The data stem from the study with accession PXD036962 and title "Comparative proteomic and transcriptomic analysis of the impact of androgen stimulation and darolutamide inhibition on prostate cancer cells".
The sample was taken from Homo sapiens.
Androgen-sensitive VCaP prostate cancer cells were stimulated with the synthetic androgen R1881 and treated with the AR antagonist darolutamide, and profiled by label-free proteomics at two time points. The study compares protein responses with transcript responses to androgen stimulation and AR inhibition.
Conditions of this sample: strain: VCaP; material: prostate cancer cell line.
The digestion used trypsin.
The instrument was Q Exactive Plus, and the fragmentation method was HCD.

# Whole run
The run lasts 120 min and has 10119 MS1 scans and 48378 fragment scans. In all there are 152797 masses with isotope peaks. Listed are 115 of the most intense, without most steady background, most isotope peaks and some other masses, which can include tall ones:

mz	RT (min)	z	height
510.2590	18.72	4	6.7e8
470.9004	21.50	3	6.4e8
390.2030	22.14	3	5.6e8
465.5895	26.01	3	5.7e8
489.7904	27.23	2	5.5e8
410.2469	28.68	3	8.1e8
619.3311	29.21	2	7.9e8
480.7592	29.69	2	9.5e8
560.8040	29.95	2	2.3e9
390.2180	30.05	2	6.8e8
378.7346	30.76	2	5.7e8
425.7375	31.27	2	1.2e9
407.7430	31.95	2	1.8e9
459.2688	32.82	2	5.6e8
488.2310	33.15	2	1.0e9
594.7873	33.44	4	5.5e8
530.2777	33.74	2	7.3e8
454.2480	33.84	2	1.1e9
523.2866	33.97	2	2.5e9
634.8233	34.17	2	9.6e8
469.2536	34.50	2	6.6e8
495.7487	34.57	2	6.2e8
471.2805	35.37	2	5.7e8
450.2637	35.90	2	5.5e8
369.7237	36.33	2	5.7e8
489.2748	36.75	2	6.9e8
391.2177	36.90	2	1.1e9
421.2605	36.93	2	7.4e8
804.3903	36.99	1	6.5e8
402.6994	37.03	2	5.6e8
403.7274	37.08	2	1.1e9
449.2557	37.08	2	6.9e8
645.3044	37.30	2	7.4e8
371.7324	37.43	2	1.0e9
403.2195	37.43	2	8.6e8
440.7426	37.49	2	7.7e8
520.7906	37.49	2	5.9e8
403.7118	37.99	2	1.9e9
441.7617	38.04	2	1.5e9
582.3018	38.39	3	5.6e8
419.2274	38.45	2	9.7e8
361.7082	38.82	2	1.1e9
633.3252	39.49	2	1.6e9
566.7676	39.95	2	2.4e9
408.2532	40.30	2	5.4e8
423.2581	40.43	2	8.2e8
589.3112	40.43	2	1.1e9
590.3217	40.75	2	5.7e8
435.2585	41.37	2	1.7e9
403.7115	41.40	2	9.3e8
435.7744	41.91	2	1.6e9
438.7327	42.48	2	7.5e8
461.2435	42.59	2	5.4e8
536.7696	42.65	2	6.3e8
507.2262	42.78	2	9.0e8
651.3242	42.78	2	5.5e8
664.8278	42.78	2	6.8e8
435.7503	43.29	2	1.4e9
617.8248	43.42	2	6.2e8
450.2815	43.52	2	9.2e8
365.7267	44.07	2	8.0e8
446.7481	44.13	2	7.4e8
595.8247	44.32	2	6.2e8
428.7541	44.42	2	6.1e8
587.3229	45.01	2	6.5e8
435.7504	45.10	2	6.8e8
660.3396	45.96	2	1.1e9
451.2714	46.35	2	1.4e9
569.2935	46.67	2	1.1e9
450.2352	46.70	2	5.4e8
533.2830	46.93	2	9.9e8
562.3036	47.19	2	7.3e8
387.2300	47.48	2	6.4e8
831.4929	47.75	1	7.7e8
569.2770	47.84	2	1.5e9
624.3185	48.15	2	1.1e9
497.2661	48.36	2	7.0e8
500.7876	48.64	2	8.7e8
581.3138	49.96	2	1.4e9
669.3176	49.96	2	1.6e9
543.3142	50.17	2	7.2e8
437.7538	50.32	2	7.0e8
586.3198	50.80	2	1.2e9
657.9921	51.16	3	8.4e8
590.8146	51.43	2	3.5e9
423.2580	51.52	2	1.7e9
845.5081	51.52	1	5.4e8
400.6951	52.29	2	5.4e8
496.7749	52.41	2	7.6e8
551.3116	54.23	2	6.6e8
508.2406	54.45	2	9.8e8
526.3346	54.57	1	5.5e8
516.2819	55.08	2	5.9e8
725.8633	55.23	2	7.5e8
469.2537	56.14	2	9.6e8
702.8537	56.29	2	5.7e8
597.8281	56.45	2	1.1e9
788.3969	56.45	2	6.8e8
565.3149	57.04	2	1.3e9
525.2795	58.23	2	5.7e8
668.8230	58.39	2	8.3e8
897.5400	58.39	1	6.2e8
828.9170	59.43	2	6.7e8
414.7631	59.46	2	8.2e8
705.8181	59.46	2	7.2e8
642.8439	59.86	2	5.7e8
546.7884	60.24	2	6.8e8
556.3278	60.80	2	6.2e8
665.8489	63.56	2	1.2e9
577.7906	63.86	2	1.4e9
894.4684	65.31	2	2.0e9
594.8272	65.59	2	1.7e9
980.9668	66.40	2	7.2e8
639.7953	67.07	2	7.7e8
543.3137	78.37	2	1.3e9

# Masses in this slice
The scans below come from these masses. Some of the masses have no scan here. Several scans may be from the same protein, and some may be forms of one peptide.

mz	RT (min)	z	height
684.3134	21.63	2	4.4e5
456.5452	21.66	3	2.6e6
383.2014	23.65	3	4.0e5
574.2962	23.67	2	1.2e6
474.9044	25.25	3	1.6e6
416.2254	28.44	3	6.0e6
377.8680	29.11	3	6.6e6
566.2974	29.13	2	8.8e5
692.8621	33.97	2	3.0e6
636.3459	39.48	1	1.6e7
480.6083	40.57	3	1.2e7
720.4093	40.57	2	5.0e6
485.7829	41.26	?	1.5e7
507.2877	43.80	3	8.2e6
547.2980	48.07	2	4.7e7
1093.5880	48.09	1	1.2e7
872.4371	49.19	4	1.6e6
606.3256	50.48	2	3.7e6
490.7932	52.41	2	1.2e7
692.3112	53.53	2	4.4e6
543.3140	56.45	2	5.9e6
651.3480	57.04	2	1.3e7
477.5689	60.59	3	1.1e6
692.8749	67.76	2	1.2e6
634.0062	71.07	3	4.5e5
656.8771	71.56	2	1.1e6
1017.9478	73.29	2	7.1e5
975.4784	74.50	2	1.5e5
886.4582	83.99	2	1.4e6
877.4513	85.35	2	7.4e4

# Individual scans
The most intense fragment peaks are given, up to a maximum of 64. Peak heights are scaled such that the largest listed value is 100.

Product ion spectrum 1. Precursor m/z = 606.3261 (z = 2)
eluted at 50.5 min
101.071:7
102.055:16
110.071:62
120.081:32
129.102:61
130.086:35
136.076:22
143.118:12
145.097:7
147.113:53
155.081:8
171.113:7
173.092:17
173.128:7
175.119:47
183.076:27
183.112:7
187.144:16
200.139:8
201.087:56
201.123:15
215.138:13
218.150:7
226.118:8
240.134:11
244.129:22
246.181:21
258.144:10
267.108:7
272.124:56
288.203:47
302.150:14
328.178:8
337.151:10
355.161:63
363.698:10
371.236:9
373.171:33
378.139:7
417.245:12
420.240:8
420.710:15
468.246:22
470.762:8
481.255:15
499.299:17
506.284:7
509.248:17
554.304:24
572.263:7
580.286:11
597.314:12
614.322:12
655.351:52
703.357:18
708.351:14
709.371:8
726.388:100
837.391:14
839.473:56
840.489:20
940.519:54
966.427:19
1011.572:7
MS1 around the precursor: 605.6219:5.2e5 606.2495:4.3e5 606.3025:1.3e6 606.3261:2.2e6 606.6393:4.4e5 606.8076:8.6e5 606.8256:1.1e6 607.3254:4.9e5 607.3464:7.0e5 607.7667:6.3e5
Peak assignments: y1 = 175.119; y2 = 288.203; y3 = 417.245; y4 = 554.304; y5 = 655.351; y5(2+) = 328.178; y6 = 726.388; y6(2+) = 363.698; y7 = 839.473; y7(2+) = 420.240; y8 = 940.519; y8(2+) = 470.762; y9(2+) = 506.284; b2 = 201.087; b3 = 272.124; b4 = 373.171; b2-H2O = 183.076; b4-H2O = 355.161; b5-H2O = 468.246; a1 = 102.055; a2 = 173.092; a3 = 244.129; parent-H2O(2+) = 597.314; internal-TL-CO = 187.144; internal-TL = 215.138; internal-HE = 267.108; immonium H = 110.071
Putative IDs:
1. (+27.99)-TAATLATHELR [0.90]

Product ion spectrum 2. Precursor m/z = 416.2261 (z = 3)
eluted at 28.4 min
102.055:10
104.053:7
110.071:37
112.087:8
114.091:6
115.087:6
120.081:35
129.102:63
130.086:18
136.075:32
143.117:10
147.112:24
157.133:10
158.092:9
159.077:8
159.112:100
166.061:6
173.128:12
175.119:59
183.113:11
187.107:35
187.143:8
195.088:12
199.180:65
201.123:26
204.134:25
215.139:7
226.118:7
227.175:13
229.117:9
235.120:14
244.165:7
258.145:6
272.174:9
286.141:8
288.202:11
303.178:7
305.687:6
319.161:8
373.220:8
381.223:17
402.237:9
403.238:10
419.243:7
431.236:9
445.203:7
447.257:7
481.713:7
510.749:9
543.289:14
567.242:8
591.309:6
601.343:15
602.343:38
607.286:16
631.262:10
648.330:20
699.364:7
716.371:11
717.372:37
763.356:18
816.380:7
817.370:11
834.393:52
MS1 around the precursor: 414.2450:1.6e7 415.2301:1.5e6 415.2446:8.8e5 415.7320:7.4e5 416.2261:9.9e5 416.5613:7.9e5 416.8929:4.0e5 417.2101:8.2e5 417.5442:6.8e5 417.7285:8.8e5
Peak assignments: y1 = 147.112; y2 = 204.134; y3 = 319.161; y4 = 447.257; y6 = 648.330; y7 = 763.356; y8 = 834.393; y10(2+) = 510.749; b2 = 227.175; y1-H2O = 129.102; y1-NH3 = 130.086; y2-NH3 = 187.107; y5-H2O = 543.289; y8-H2O = 816.380; y8-NH3 = 817.370; a2 = 199.180; internal-SVA = 258.145; internal-VAD = 286.141; internal-DSNK = 445.203
Putative IDs:
1. ILSVADSNKDGK [0.99]

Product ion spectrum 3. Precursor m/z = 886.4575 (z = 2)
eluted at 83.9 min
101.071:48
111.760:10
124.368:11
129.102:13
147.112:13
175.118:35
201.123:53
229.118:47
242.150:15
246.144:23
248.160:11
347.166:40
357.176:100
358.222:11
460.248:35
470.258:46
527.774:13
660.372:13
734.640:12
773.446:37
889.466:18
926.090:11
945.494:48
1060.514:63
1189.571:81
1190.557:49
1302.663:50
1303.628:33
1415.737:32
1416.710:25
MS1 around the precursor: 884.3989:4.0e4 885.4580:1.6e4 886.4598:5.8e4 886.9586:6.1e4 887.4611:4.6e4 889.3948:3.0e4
Peak assignments: y1 = 175.118; y3 = 347.166; y4 = 460.248; y6 = 660.372; y7 = 773.446; y9 = 945.494; y10 = 1060.514; y11 = 1189.571; y12 = 1302.663; y13 = 1415.737; b2 = 229.118; b3 = 357.176; b4 = 470.258; a2 = 201.123; internal-LQ = 242.150; immonium Q = 101.071
Putative IDs:
1. DLQLLEDGDLTVIGDR [0.99]

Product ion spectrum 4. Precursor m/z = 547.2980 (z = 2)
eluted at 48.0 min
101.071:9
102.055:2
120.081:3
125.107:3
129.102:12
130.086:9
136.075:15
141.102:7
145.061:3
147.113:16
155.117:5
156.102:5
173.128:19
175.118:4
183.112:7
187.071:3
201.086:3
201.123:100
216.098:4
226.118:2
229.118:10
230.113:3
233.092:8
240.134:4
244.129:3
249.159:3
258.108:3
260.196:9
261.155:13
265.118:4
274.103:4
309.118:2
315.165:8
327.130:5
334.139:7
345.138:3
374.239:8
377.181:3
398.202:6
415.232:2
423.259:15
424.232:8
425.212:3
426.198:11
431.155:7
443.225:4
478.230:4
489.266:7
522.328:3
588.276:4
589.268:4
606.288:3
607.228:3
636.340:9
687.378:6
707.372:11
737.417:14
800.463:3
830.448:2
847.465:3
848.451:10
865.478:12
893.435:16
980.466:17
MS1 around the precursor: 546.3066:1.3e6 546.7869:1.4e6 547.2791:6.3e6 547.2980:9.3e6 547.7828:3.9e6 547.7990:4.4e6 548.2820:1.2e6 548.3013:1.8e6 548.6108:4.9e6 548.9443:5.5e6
Peak assignments: y1 = 147.113; y2 = 260.196; y3 = 423.259; y4 = 522.328; y6 = 737.417; y7 = 865.478; b2 = 229.118; y1-H2O = 129.102; y1-NH3 = 130.086; y7-H2O = 847.465; y7-NH3 = 848.451; y7-H2O(2+) = 424.232; a2 = 201.123; internal-TN = 216.098; internal-QT = 230.113; internal-TNV = 315.165; internal-NVY = 377.181; internal-QTNV = 443.225; internal-TNVY = 478.230; immonium Q = 101.071; immonium Y = 136.075
Putative IDs:
1. DIQTNVYIK [0.99]

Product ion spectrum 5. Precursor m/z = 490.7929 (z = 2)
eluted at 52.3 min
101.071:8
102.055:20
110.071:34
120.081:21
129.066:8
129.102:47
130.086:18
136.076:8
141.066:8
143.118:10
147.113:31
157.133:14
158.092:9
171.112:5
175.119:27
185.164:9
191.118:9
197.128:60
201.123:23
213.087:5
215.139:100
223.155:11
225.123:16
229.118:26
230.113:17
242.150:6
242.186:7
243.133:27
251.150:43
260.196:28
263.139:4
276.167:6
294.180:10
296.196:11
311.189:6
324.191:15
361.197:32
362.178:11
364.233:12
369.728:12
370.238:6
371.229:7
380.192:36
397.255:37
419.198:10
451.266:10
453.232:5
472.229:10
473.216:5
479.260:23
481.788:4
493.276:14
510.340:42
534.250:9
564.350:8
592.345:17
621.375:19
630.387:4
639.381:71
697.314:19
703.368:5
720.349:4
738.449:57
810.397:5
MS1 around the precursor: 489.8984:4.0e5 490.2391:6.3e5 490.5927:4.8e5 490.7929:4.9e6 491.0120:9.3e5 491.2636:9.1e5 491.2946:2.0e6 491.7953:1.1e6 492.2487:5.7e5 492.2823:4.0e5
Peak assignments: y1 = 147.113; y2 = 260.196; y3 = 397.255; y4 = 510.340; y5 = 639.381; y6 = 738.449; y6(2+) = 369.728; b2 = 243.133; b6(2+) = 361.197; y1-H2O = 129.102; y1-NH3 = 130.086; y2-H2O = 242.186; y5-H2O = 621.375; y5-H2O(2+) = 311.189; b2-H2O = 225.123; b3-H2O = 324.191; b4-H2O = 453.232; a1 = 102.055; a2 = 215.139; parent-H2O(2+) = 481.788; internal-VE-CO = 201.123; internal-LH-CO = 223.155; internal-VE = 229.118; internal-LH = 251.150; internal-LHL = 364.233; internal-ELH = 380.192; internal-VELH = 479.260; internal-ELHL = 493.276; immonium H = 110.071
Putative IDs:
1. ELVELHLK [0.99]

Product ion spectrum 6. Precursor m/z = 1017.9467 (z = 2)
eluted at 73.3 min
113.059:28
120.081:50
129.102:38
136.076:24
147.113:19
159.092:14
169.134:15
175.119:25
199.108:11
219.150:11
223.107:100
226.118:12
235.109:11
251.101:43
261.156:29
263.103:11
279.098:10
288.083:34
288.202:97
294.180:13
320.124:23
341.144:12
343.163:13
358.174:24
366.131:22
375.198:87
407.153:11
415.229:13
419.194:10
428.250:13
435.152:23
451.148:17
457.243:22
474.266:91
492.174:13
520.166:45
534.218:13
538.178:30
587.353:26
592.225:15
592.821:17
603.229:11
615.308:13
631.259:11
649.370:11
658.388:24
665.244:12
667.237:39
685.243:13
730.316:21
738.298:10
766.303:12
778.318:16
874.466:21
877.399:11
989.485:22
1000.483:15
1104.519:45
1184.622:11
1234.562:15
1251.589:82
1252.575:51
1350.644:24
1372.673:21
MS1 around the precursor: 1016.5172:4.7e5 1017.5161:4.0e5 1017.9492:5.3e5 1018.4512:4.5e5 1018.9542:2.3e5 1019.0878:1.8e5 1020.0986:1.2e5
Peak assignments: y1 = 147.113; y2 = 261.156; y3 = 375.198; y4 = 474.266; y5 = 587.353; y6 = 658.388; y8 = 874.466; y9 = 989.485; y10 = 1104.519; y11 = 1251.589; y12 = 1350.644; b2 = 251.101; b3 = 366.131; b5 = 538.178; b6 = 685.243; y1-H2O = 129.102; y3-NH3 = 358.174; y4-NH3 = 457.243; y11-NH3 = 1234.562; b5-H2O = 520.166; b6-H2O = 667.237; b7-H2O = 766.303; a2 = 223.107; internal-DF-CO = 235.109; internal-DF = 263.103; internal-YD = 279.098; internal-DGD = 288.083; internal-GDF = 320.124; internal-GDFV = 419.194; internal-DGDF = 435.152; internal-YDGD = 451.148; immonium F = 120.081; immonium Y = 136.076
Putative IDs:
1. SYDGDFVFDDSEAIVNNK [0.99]

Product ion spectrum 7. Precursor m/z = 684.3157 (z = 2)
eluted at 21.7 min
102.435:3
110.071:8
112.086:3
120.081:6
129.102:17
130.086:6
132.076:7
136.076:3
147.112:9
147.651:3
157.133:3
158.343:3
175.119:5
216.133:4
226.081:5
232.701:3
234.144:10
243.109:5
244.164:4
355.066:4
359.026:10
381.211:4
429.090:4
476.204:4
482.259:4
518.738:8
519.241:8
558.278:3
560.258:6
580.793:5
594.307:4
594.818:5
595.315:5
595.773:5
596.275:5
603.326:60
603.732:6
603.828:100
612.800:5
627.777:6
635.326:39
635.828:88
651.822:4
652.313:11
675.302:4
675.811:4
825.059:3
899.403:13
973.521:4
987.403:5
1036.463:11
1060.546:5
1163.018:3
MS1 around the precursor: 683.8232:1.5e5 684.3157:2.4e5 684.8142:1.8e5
Peak assignments: y1 = 147.112; y2 = 234.144; y3 = 381.211; y4 = 482.259; y8 = 899.403; y9 = 1036.463; y9(2+) = 518.738; y11(2+) = 627.777; b9 = 987.403; y1-H2O = 129.102; y1-NH3 = 130.086; y2-H2O = 216.133; y11-CH4SO(2+) = 595.773; a2 = 157.133; parent-CH4SO(2+) = 652.313; parent-H2O(2+) = 675.302; parent-NH3(2+) = 675.811; immonium H = 110.071; immonium F = 120.081; y9(2+) iso1 = 519.241; y11-CH4SO(2+) iso1 = 596.275
Putative IDs:
1. IAM(+15.99)HSDSQTFSK [0.99]

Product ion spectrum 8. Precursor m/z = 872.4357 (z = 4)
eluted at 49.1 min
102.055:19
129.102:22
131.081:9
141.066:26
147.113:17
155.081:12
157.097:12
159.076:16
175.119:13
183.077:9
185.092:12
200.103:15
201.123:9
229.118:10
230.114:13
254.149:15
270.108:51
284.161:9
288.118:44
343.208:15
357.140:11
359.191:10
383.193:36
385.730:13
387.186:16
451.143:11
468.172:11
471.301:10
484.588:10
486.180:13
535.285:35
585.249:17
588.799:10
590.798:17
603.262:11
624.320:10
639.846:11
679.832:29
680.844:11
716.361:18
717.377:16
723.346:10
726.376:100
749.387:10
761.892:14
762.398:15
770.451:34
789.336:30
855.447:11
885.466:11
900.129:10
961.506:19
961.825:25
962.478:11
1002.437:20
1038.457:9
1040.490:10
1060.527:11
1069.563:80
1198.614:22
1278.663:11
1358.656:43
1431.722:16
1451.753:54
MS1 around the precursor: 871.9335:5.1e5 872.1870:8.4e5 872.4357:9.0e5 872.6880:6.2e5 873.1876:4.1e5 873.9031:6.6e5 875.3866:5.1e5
Peak assignments: no assignments
Putative IDs: no peptide assigned

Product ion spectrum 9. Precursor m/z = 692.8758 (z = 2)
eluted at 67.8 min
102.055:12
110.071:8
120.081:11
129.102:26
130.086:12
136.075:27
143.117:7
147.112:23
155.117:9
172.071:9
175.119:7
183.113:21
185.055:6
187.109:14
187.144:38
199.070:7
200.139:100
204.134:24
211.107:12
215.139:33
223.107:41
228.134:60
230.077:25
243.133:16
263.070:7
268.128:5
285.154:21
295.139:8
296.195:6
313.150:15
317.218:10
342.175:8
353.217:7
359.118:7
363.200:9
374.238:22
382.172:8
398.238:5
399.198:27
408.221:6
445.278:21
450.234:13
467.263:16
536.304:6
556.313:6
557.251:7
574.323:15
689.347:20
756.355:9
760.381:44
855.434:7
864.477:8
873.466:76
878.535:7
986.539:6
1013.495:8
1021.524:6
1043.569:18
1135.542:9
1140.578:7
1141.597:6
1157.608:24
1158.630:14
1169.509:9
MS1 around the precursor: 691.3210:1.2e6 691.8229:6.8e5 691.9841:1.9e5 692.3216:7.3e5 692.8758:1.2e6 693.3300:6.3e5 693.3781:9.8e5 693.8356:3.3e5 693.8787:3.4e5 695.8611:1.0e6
Peak assignments: y1 = 147.112; y2 = 204.134; y3 = 317.218; y4 = 374.238; y5 = 445.278; y6 = 574.323; y7 = 689.347; y8 = 760.381; y9 = 873.466; y11 = 1043.569; y12 = 1157.608; b2 = 228.134; b3 = 342.175; b4 = 399.198; y1-H2O = 129.102; y1-NH3 = 130.086; y2-NH3 = 187.109; y6-H2O = 556.313; y12-NH3 = 1140.578; b2-NH3 = 211.107; b4-NH3 = 382.172; a2 = 200.139; internal-NG = 172.071; internal-LNG = 285.154; internal-LNGI = 398.238; immonium E = 102.055
Putative IDs:
1. NLNGILADEAGLGK [0.99]

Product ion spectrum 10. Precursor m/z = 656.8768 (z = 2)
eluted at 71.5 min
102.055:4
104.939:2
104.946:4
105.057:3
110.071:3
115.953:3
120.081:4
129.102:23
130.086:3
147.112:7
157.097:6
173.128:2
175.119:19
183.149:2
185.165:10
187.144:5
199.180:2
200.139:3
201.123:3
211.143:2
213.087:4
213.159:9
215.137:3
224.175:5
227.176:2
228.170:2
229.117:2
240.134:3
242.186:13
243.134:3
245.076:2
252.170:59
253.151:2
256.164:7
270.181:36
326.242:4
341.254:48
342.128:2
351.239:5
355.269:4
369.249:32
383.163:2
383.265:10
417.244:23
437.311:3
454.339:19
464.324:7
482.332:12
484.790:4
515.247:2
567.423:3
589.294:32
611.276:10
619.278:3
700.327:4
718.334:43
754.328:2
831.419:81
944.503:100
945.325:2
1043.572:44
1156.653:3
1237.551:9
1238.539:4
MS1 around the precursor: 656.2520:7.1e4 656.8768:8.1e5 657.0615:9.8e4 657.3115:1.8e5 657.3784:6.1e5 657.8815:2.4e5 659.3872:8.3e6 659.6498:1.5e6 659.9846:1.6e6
Peak assignments: y1 = 175.119; y3 = 417.244; y5 = 589.294; y6 = 718.334; y7 = 831.419; y8 = 944.503; y9 = 1043.572; y10 = 1156.653; b2 = 270.181; b3 = 369.249; b4 = 482.332; y4-NH3 = 515.247; y6-H2O = 700.327; b2-H2O = 252.170; b2-NH3 = 253.151; b3-H2O = 351.239; b4-H2O = 464.324; a1 = 129.102; a2 = 242.186; a3 = 341.254; a4 = 454.339; internal-LV-CO = 185.165; internal-II-CO = 199.180; internal-DL-CO = 201.123; internal-LV = 213.159; internal-IE-CO = 215.137; internal-II = 227.176; internal-DL = 229.117; internal-IE = 243.134; internal-LVI = 326.242; immonium E = 102.055
Putative IDs:
1. K(+27.99)LVIIEGDLER [0.55]
2. (+27.99)-KLVIIEGDLER [0.35]
Localization is not certain.

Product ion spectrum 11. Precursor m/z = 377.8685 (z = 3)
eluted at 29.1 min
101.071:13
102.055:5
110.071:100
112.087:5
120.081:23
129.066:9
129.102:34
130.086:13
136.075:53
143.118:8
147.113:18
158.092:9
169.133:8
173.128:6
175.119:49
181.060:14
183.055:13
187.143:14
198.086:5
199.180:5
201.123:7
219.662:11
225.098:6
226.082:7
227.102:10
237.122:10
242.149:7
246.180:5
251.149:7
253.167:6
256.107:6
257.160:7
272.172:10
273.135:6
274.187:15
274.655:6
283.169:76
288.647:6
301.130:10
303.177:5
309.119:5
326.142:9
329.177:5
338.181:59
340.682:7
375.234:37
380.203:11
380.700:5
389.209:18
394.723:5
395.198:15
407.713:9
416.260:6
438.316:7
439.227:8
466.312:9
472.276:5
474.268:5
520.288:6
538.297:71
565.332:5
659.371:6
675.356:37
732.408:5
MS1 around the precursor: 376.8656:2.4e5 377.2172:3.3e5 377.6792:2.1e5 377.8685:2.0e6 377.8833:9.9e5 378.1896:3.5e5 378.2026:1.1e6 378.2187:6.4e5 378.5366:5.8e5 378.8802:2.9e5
Peak assignments: y1 = 175.119; y2 = 274.187; y3 = 375.234; y4 = 538.297; y5 = 675.356; y5(2+) = 338.181; y6(2+) = 394.723; y1-NH3 = 158.092; y2-NH3 = 257.160; y4-H2O = 520.288; y5-H2O(2+) = 329.177; b2-H2O = 225.098; b2-NH3 = 226.082; b3-H2O = 326.142; b4-H2O = 439.227; b5-H2O(2+) = 288.647; a1 = 101.071; internal-TV-CO = 173.128; internal-TV = 201.123; internal-IH = 251.149; internal-HY-CO = 273.135; internal-HY = 301.130; immonium H = 110.071; immonium R-NH3 = 112.087; immonium Y = 136.075
Putative IDs:
1. QNTIHYTVR [0.99]

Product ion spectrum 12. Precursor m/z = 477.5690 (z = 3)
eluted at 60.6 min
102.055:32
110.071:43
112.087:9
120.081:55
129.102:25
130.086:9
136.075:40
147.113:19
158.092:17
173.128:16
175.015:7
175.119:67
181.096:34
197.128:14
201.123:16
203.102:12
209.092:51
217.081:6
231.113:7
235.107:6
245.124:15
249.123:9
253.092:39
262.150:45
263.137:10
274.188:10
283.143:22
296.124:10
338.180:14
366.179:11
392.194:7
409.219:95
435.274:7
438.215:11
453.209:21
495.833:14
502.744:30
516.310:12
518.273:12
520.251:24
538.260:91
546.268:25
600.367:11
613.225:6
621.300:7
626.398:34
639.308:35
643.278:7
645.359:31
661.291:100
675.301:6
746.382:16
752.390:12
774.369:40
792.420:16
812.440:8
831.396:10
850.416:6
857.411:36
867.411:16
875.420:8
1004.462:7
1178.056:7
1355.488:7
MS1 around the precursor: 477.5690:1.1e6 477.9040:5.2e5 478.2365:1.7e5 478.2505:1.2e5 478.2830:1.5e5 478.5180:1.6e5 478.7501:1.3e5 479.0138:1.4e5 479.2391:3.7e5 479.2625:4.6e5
Peak assignments: y1 = 175.119; y2 = 262.150; y3 = 409.219; y4 = 538.260; y5 = 639.308; y6 = 752.390; y7 = 867.411; y8(2+) = 502.744; y1-NH3 = 158.092; y2-NH3 = 245.124; y3-NH3 = 392.194; y4-H2O = 520.251; y5-H2O = 621.300; b2-H2O = 209.092; b3-H2O = 296.124; b5-H2O = 546.268; b6-H2O = 661.291; b7-H2O = 774.369; b8-H2O = 875.420; b8-H2O(2+) = 438.215; a1 = 102.055; internal-SL-CO = 173.128; internal-SL = 201.123; internal-FS = 235.107; internal-HD = 253.092; internal-SLH = 338.180; internal-LHD = 366.179; internal-SLHD = 453.209; immonium H = 110.071; immonium R-NH3 = 112.087; immonium F = 120.081
Putative IDs:
1. EPSLHDLTEFSR [0.99]

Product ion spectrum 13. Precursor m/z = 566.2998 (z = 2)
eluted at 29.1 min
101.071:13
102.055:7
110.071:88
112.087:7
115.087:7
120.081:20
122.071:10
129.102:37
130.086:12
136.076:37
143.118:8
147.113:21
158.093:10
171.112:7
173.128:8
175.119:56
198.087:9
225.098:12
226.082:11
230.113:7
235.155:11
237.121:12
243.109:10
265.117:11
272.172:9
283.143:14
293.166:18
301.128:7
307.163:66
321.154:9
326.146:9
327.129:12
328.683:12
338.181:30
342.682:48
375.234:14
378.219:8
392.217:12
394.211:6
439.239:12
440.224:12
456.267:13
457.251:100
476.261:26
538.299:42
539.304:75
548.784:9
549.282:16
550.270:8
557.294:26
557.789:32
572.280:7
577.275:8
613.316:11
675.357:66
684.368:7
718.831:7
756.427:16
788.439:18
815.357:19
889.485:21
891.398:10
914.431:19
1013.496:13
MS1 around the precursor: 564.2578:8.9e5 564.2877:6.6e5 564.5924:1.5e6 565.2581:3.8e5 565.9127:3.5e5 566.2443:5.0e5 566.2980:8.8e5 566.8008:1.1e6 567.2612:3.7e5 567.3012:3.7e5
Same neutral mass as scan 11, at another charge and at about the same time. The peaks in common include that scan's y1, y3, y4, y5 and y5(2+).
Peak assignments: y1 = 175.119; y3 = 375.234; y4 = 538.299; y5 = 675.357; y5(2+) = 338.181; y6 = 788.439; y7 = 889.485; b2 = 243.109; y1-NH3 = 158.093; b2-H2O = 225.098; b2-NH3 = 226.082; b3-H2O = 326.146; b3-NH3 = 327.129; b5-NH3 = 577.275; a1 = 101.071; parent-H2O(2+) = 557.294; parent-NH3(2+) = 557.789; immonium H = 110.071; immonium R-NH3 = 112.087; immonium Y = 136.076
Putative IDs:
1. QNTIHYTVR [0.99]

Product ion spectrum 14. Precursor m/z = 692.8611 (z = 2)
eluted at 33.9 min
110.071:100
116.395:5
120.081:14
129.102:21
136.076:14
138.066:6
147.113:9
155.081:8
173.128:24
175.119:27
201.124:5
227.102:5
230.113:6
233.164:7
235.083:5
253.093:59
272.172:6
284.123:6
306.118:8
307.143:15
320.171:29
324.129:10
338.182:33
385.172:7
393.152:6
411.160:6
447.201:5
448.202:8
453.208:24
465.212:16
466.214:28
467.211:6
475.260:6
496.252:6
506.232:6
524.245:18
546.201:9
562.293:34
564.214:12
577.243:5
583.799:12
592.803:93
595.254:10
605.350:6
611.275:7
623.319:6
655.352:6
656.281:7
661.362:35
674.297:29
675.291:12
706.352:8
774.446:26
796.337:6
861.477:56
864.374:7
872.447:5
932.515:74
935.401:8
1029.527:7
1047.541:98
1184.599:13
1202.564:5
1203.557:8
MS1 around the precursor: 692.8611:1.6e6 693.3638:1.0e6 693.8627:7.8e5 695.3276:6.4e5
Peak assignments: y1 = 175.119; y4 = 475.260; y5 = 562.293; y6 = 661.362; y7 = 774.446; y8 = 861.477; y9 = 932.515; y10 = 1047.541; y11 = 1184.599; y11(2+) = 592.803; b2 = 201.124; b3 = 338.182; b4 = 453.208; b5 = 524.245; b6 = 611.275; y10-H2O = 1029.527; y11-H2O(2+) = 583.799; b3-H2O = 320.171; b5-H2O = 506.232; b7-H2O = 706.352; a2 = 173.128; a5 = 496.252; internal-HD = 253.093; internal-HDA = 324.129; internal-HDAS = 411.160; immonium H = 110.071
Putative IDs:
1. SIHDASLVSTAQR [0.99]

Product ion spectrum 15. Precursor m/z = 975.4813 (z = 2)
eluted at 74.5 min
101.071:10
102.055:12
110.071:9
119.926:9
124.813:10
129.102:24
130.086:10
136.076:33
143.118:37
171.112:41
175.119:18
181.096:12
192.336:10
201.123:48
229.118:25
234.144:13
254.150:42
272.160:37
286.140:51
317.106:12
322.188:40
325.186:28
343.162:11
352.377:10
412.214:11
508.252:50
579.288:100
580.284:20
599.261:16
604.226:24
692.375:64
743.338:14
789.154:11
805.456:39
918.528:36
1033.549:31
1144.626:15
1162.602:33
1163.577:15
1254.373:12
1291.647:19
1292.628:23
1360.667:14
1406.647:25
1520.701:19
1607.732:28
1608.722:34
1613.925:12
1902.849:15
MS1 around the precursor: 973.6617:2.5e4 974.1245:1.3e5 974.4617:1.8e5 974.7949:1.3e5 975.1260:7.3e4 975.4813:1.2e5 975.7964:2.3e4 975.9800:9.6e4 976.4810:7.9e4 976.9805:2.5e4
Peak assignments: y1 = 175.119; y2 = 322.188; y4 = 508.252; y5 = 579.288; y6 = 692.375; y7 = 805.456; y8 = 918.528; y9 = 1033.549; y10 = 1162.602; y11 = 1291.647; y13 = 1520.701; y14 = 1607.732; b2 = 171.112; b3 = 272.160; b3-H2O = 254.150; b4-H2O = 325.186; b5-H2O = 412.214; a2 = 143.118; internal-VT = 201.123; internal-DL = 229.118; internal-SND = 317.106; immonium E = 102.055; y14 iso1 = 1608.722
Putative IDs:
1. AVTASNDEEDLLIAGEFR [0.99]

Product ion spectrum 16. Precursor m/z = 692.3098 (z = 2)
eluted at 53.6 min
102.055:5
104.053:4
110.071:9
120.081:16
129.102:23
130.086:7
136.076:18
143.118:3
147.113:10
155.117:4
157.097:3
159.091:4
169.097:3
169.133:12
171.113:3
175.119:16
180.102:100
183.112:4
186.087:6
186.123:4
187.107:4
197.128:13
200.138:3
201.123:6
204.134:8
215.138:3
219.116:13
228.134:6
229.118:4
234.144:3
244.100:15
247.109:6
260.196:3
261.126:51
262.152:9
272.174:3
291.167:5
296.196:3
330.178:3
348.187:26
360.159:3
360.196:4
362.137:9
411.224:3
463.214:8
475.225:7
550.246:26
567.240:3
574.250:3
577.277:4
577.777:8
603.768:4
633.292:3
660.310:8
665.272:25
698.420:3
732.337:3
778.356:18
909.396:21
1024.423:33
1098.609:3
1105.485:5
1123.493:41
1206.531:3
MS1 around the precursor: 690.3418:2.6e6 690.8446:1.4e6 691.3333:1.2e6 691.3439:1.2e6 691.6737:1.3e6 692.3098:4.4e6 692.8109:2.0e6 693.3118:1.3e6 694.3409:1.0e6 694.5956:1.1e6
Peak assignments: y1 = 147.113; y2 = 204.134; y3 = 291.167; y4 = 348.187; y5 = 463.214; y6 = 550.246; y7 = 665.272; y8 = 778.356; y9 = 909.396; y10 = 1024.423; y11 = 1123.493; b2 = 261.126; b3 = 360.196; b4 = 475.225; y1-H2O = 129.102; y1-NH3 = 130.086; y2-H2O = 186.123; y2-NH3 = 187.107; y4-H2O = 330.178; y11-H2O = 1105.485; y12-CH4SO = 1206.531; b2-CH4SO = 197.128; b3-CH4SO = 296.196; b4-CH4SO = 411.224; parent-CH4SO(2+) = 660.310; internal-LD-CO = 201.123; internal-M(+15.99)V-CO = 219.116; internal-LD = 229.118; internal-M(+15.99)V = 247.109; internal-DML = 360.159; internal-M(+15.99)VD = 362.137; immonium M = 104.053
Putative IDs:
1. IM(+15.99)VDMLDSDGSGK [0.99]

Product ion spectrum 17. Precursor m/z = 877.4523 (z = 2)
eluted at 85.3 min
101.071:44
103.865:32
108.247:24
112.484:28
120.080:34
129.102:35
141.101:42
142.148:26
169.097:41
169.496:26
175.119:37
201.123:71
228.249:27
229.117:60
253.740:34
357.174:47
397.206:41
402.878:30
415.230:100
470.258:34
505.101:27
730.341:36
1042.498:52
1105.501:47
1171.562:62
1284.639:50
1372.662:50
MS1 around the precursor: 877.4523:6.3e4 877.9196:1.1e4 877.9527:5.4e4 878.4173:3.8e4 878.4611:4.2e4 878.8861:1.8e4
Peak assignments: y1 = 175.119; y10 = 1042.498; y11 = 1171.562; y12 = 1284.639; b2 = 229.117; b3 = 357.174; b4 = 470.258; a2 = 201.123; immonium Q = 101.071
Putative IDs:
1. DLQLLEDGDLTVIGD(-18.01)R [0.10]
2. DLQLLED(-18.01)GDLTVIGDR [0.10]
3. DLQLLEDGD(-18.01)LTVIGDR [0.10]
Localization is not certain.

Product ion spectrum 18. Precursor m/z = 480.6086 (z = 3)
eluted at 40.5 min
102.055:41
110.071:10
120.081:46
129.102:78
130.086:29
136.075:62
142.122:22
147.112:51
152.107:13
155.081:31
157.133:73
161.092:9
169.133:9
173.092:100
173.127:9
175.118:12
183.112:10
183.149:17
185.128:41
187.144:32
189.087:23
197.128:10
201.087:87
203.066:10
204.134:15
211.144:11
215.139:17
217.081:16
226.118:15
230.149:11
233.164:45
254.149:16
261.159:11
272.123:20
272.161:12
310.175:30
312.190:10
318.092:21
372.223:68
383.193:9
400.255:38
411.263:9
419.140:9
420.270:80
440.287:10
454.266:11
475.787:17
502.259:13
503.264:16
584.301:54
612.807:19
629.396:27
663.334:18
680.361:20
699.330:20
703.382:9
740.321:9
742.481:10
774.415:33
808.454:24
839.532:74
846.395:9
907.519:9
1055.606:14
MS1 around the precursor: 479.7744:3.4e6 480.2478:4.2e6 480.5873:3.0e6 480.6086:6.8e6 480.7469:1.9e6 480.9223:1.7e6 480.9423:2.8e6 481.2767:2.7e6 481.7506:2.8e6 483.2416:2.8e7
Peak assignments: y1 = 147.112; y2 = 204.134; y3(2+) = 152.107; y4 = 400.255; y6 = 629.396; y7 = 742.481; y8 = 839.532; y8(2+) = 420.270; y10 = 1055.606; b2 = 201.087; b3 = 272.123; y1-H2O = 129.102; y1-NH3 = 130.086; y8-H2O(2+) = 411.263; y9-H2O(2+) = 475.787; a2 = 173.092; internal-PVG = 254.149; internal-ALS = 272.161; internal-PLT = 312.190; internal-PLTK = 440.287; immonium E = 102.055
Putative IDs:
1. AEALSEPLTKPVGK [0.99]

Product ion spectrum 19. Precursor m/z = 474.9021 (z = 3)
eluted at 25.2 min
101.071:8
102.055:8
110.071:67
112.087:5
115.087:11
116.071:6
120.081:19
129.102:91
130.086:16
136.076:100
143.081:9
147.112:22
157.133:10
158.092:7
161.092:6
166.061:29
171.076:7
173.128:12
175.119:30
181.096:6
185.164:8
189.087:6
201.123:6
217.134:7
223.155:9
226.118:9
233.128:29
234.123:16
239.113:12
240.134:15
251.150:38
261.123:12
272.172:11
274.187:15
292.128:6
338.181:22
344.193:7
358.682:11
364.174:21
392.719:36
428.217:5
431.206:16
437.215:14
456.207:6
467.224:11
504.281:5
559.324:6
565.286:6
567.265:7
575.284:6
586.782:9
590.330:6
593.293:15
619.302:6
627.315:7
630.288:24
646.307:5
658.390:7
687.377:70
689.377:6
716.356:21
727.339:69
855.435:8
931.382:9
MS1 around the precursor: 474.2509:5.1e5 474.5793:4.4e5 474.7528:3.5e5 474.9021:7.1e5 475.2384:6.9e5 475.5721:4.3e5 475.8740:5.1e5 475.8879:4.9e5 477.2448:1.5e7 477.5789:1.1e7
Peak assignments: y1 = 175.119; y2 = 338.181; y3 = 467.224; y4 = 630.288; y5 = 727.339; y5(2+) = 364.174; y6 = 855.435; y6(2+) = 428.217; y9(2+) = 586.782; b2 = 251.150; y1-NH3 = 158.092; y10-H2O(2+) = 646.307; a2 = 223.155; immonium E = 102.055; immonium H = 110.071; immonium R-NH3 = 112.087; immonium Y = 136.076
Putative IDs:
1. IHTSEKPYEYR [0.90]

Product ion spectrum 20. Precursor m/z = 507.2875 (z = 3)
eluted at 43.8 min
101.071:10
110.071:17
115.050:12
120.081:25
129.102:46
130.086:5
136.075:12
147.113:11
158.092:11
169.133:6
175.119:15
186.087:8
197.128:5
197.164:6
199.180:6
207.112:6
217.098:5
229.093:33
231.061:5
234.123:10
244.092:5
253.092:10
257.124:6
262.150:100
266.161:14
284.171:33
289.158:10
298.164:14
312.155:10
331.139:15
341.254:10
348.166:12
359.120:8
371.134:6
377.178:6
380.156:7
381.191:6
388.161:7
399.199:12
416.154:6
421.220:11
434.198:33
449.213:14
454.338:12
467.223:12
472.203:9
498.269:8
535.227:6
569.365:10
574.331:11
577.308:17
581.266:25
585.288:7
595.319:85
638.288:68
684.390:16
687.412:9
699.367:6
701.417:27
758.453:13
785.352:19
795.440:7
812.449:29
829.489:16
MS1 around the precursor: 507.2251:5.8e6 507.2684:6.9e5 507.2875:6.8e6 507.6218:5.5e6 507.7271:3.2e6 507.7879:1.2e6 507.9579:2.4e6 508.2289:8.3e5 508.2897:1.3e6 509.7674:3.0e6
Peak assignments: y1 = 147.113; y2 = 284.171; y3 = 399.199; y4 = 498.269; y5 = 595.319; y5(2+) = 298.164; b3 = 341.254; b4 = 454.338; b5 = 569.365; b6 = 684.390; b7 = 812.449; y1-H2O = 129.102; y1-NH3 = 130.086; y2-H2O = 266.161; y3-H2O = 381.191; y5-H2O = 577.308; y5-H2O(2+) = 289.158; internal-PVD = 312.155; internal-DDQ = 359.120; internal-PVDH = 449.213; internal-IDDQ = 472.203; immonium Q = 101.071; immonium H = 110.071
Putative IDs:
1. KVIIDDQLPVDHK [0.99]
Apparently also in the isolation window: GGNFGFGDSR [z=2] - b2 = 115.050; y1 = 175.119; b3 = 229.093; y2 = 262.150; y3 = 377.178; y4 = 434.198; y5 = 581.266; y6 = 638.288; y7 = 785.352

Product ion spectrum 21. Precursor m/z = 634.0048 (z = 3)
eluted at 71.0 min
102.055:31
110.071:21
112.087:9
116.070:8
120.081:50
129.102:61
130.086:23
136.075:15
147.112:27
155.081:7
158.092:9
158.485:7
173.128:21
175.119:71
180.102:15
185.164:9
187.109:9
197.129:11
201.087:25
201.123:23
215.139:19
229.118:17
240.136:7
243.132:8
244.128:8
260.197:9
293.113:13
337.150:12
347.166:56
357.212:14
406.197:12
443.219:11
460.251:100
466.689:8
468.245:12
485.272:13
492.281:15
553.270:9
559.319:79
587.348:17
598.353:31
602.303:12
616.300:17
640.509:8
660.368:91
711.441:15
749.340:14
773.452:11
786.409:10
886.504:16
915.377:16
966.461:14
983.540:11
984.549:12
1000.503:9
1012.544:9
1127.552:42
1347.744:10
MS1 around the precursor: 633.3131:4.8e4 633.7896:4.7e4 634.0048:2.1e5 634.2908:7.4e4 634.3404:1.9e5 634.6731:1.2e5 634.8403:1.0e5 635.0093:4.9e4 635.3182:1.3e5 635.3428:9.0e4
Compared with scan 3, the neutral mass is about 128.09 Da heavier. Recurring here: scan 3's y1, y3, y4, y6 and y7. Shifted by that mass: scan 3's b2 to 357.212 (b3 here), b3 to 485.272 (b4 here), b4 to 598.353 (b5 here).
Peak assignments: y1 = 175.119; y3 = 347.166; y4 = 460.251; y5 = 559.319; y6 = 660.368; y7 = 773.452; b2 = 244.128; b3 = 357.212; b4 = 485.272; b5 = 598.353; b6 = 711.441; b9 = 1012.544; b10 = 1127.552; y1-NH3 = 158.092; y4-NH3 = 443.219; b4-NH3 = 468.245; internal-TV-CO = 173.128; internal-LT-H2O = 197.129; internal-TV = 201.123; internal-LT = 215.139; internal-DL = 229.118; internal-LE = 243.132; immonium E = 102.055; immonium R-NH3 = 112.087
Putative IDs:
1. KDLQLLEDGDLTVIGDR [0.99]

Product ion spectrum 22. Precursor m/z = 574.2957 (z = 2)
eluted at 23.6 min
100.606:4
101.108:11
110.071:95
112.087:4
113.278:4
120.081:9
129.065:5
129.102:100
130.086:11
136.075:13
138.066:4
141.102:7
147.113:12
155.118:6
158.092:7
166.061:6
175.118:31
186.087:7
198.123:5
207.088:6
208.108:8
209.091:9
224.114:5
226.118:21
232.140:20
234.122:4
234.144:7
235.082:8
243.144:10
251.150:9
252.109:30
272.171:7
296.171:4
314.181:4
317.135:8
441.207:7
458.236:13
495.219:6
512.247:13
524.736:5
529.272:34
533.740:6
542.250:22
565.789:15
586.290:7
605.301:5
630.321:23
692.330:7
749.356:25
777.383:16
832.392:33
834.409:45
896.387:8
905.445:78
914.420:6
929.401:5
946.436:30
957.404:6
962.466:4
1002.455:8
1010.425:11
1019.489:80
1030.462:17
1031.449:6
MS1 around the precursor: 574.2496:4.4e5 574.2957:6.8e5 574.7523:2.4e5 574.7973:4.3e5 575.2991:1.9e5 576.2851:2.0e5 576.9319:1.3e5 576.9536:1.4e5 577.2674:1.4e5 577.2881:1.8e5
Peak assignments: y1 = 175.118; y4 = 529.272; y5 = 630.321; y6 = 777.383; y7 = 834.409; y8 = 905.445; y9 = 1019.489; b2 = 243.144; b3 = 314.181; y1-NH3 = 158.092; y4-NH3 = 512.247; y9-NH3 = 1002.455; b2-NH3 = 226.118; b3-H2O = 296.171; a1 = 101.108; parent-NH3(2+) = 565.789; immonium R-NH3 = 112.087; immonium F = 120.081
Putative IDs:
1. KNAGFTPQER [0.99]
Apparently also in the isolation window: HNM(+15.99)GSFPEGR [z=2] - y2 = 232.140; b2 = 252.109; y4 = 458.236; y5 = 605.301; y6 = 692.330; y7 = 749.356; y8 = 896.387

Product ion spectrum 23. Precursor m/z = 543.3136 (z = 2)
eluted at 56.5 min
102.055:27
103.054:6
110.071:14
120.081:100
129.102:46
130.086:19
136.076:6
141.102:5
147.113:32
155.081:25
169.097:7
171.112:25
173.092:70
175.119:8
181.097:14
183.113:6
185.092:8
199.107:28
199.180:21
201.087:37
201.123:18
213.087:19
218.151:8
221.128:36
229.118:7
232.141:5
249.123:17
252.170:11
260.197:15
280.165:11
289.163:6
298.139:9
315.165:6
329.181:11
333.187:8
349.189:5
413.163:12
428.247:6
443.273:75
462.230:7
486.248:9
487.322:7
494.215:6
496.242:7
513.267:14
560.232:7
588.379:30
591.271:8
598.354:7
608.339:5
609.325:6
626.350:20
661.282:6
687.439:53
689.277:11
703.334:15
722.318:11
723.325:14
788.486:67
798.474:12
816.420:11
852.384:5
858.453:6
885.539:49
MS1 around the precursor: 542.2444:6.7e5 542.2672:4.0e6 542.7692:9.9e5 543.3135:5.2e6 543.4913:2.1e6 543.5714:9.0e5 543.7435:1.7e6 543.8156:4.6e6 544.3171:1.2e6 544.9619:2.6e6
Peak assignments: y1 = 147.113; y2 = 260.197; y4 = 487.322; y6 = 687.439; y7 = 788.486; y8 = 885.539; y8(2+) = 443.273; b2 = 201.087; b3 = 298.139; y1-H2O = 129.102; y1-NH3 = 130.086; a2 = 173.092; internal-VTN = 315.165; internal-TNI = 329.181; internal-VTNI = 428.247; internal-PTVTN = 513.267; internal-PTVTNI = 626.350; immonium E = 102.055
Putative IDs:
1. AEPTVTNILK [0.99]

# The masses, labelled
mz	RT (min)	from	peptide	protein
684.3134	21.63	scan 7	IAM(+15.99)HSDSQTFSK	CAPN7
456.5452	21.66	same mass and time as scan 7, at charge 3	IAM(+15.99)HSDSQTFSK	CAPN7
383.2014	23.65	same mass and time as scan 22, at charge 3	KNAGFTPQER	APEX1
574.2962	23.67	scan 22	KNAGFTPQER	APEX1
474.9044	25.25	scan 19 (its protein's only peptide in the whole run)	IHTSEKPYEYR	ZNF566 (rests on one peptide)
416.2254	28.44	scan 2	ILSVADSNKDGK	PLS1
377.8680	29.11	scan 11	QNTIHYTVR	CAPN7
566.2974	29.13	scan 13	QNTIHYTVR	CAPN7
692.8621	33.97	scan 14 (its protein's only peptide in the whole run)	SIHDASLVSTAQR	ZNF765 (rests on one peptide)
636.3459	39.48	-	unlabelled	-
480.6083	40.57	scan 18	AEALSEPLTKPVGK	CAPN7
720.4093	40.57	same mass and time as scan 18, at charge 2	AEALSEPLTKPVGK	CAPN7
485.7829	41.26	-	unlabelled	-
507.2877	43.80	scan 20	KVIIDDQLPVDHK	CAPN7
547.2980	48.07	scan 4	DIQTNVYIK	PSMD8
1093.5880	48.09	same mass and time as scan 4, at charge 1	DIQTNVYIK	PSMD8
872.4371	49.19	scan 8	unlabelled	-
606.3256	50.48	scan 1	(+27.99)-TAATLATHELR	LRRC47
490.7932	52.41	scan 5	ELVELHLK	RSF1
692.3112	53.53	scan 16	IM(+15.99)VDMLDSDGSGK	CAPN2
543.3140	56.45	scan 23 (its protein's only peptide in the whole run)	AEPTVTNILK	MED24 (rests on one peptide)
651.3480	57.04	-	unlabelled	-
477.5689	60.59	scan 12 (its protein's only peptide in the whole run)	EPSLHDLTEFSR	FGF13 (rests on one peptide)
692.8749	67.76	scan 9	NLNGILADEAGLGK	EP400
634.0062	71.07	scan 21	KDLQLLEDGDLTVIGDR	ABCC4
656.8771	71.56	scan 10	K(+27.99)LVIIEGDLER (site uncertain)	TPM3
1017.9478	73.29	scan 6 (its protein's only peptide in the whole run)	SYDGDFVFDDSEAIVNNK	TMTC4 (rests on one peptide)
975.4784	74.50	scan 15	AVTASNDEEDLLIAGEFR	COBL
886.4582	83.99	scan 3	DLQLLEDGDLTVIGDR	ABCC4
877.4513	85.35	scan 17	DLQLLEDGDLTVIGD(-18.01)R (only a guess)	ABCC4, if the peptide is right

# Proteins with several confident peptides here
- Scans 3 and 21: 2 peptides of ATP-binding cassette sub-family C member 4 (ABCC4, O15439). These scans cover residues 515-531 of its 1325 residues. Scan 17 may belong here too.
- Scans 7, 11, 13, 18 and 20: 4 peptides of Calpain-7 (CAPN7, Q9Y6W3). These scans cover residues 147-160, 344-356, 408-419 and 662-670 of its 813 residues.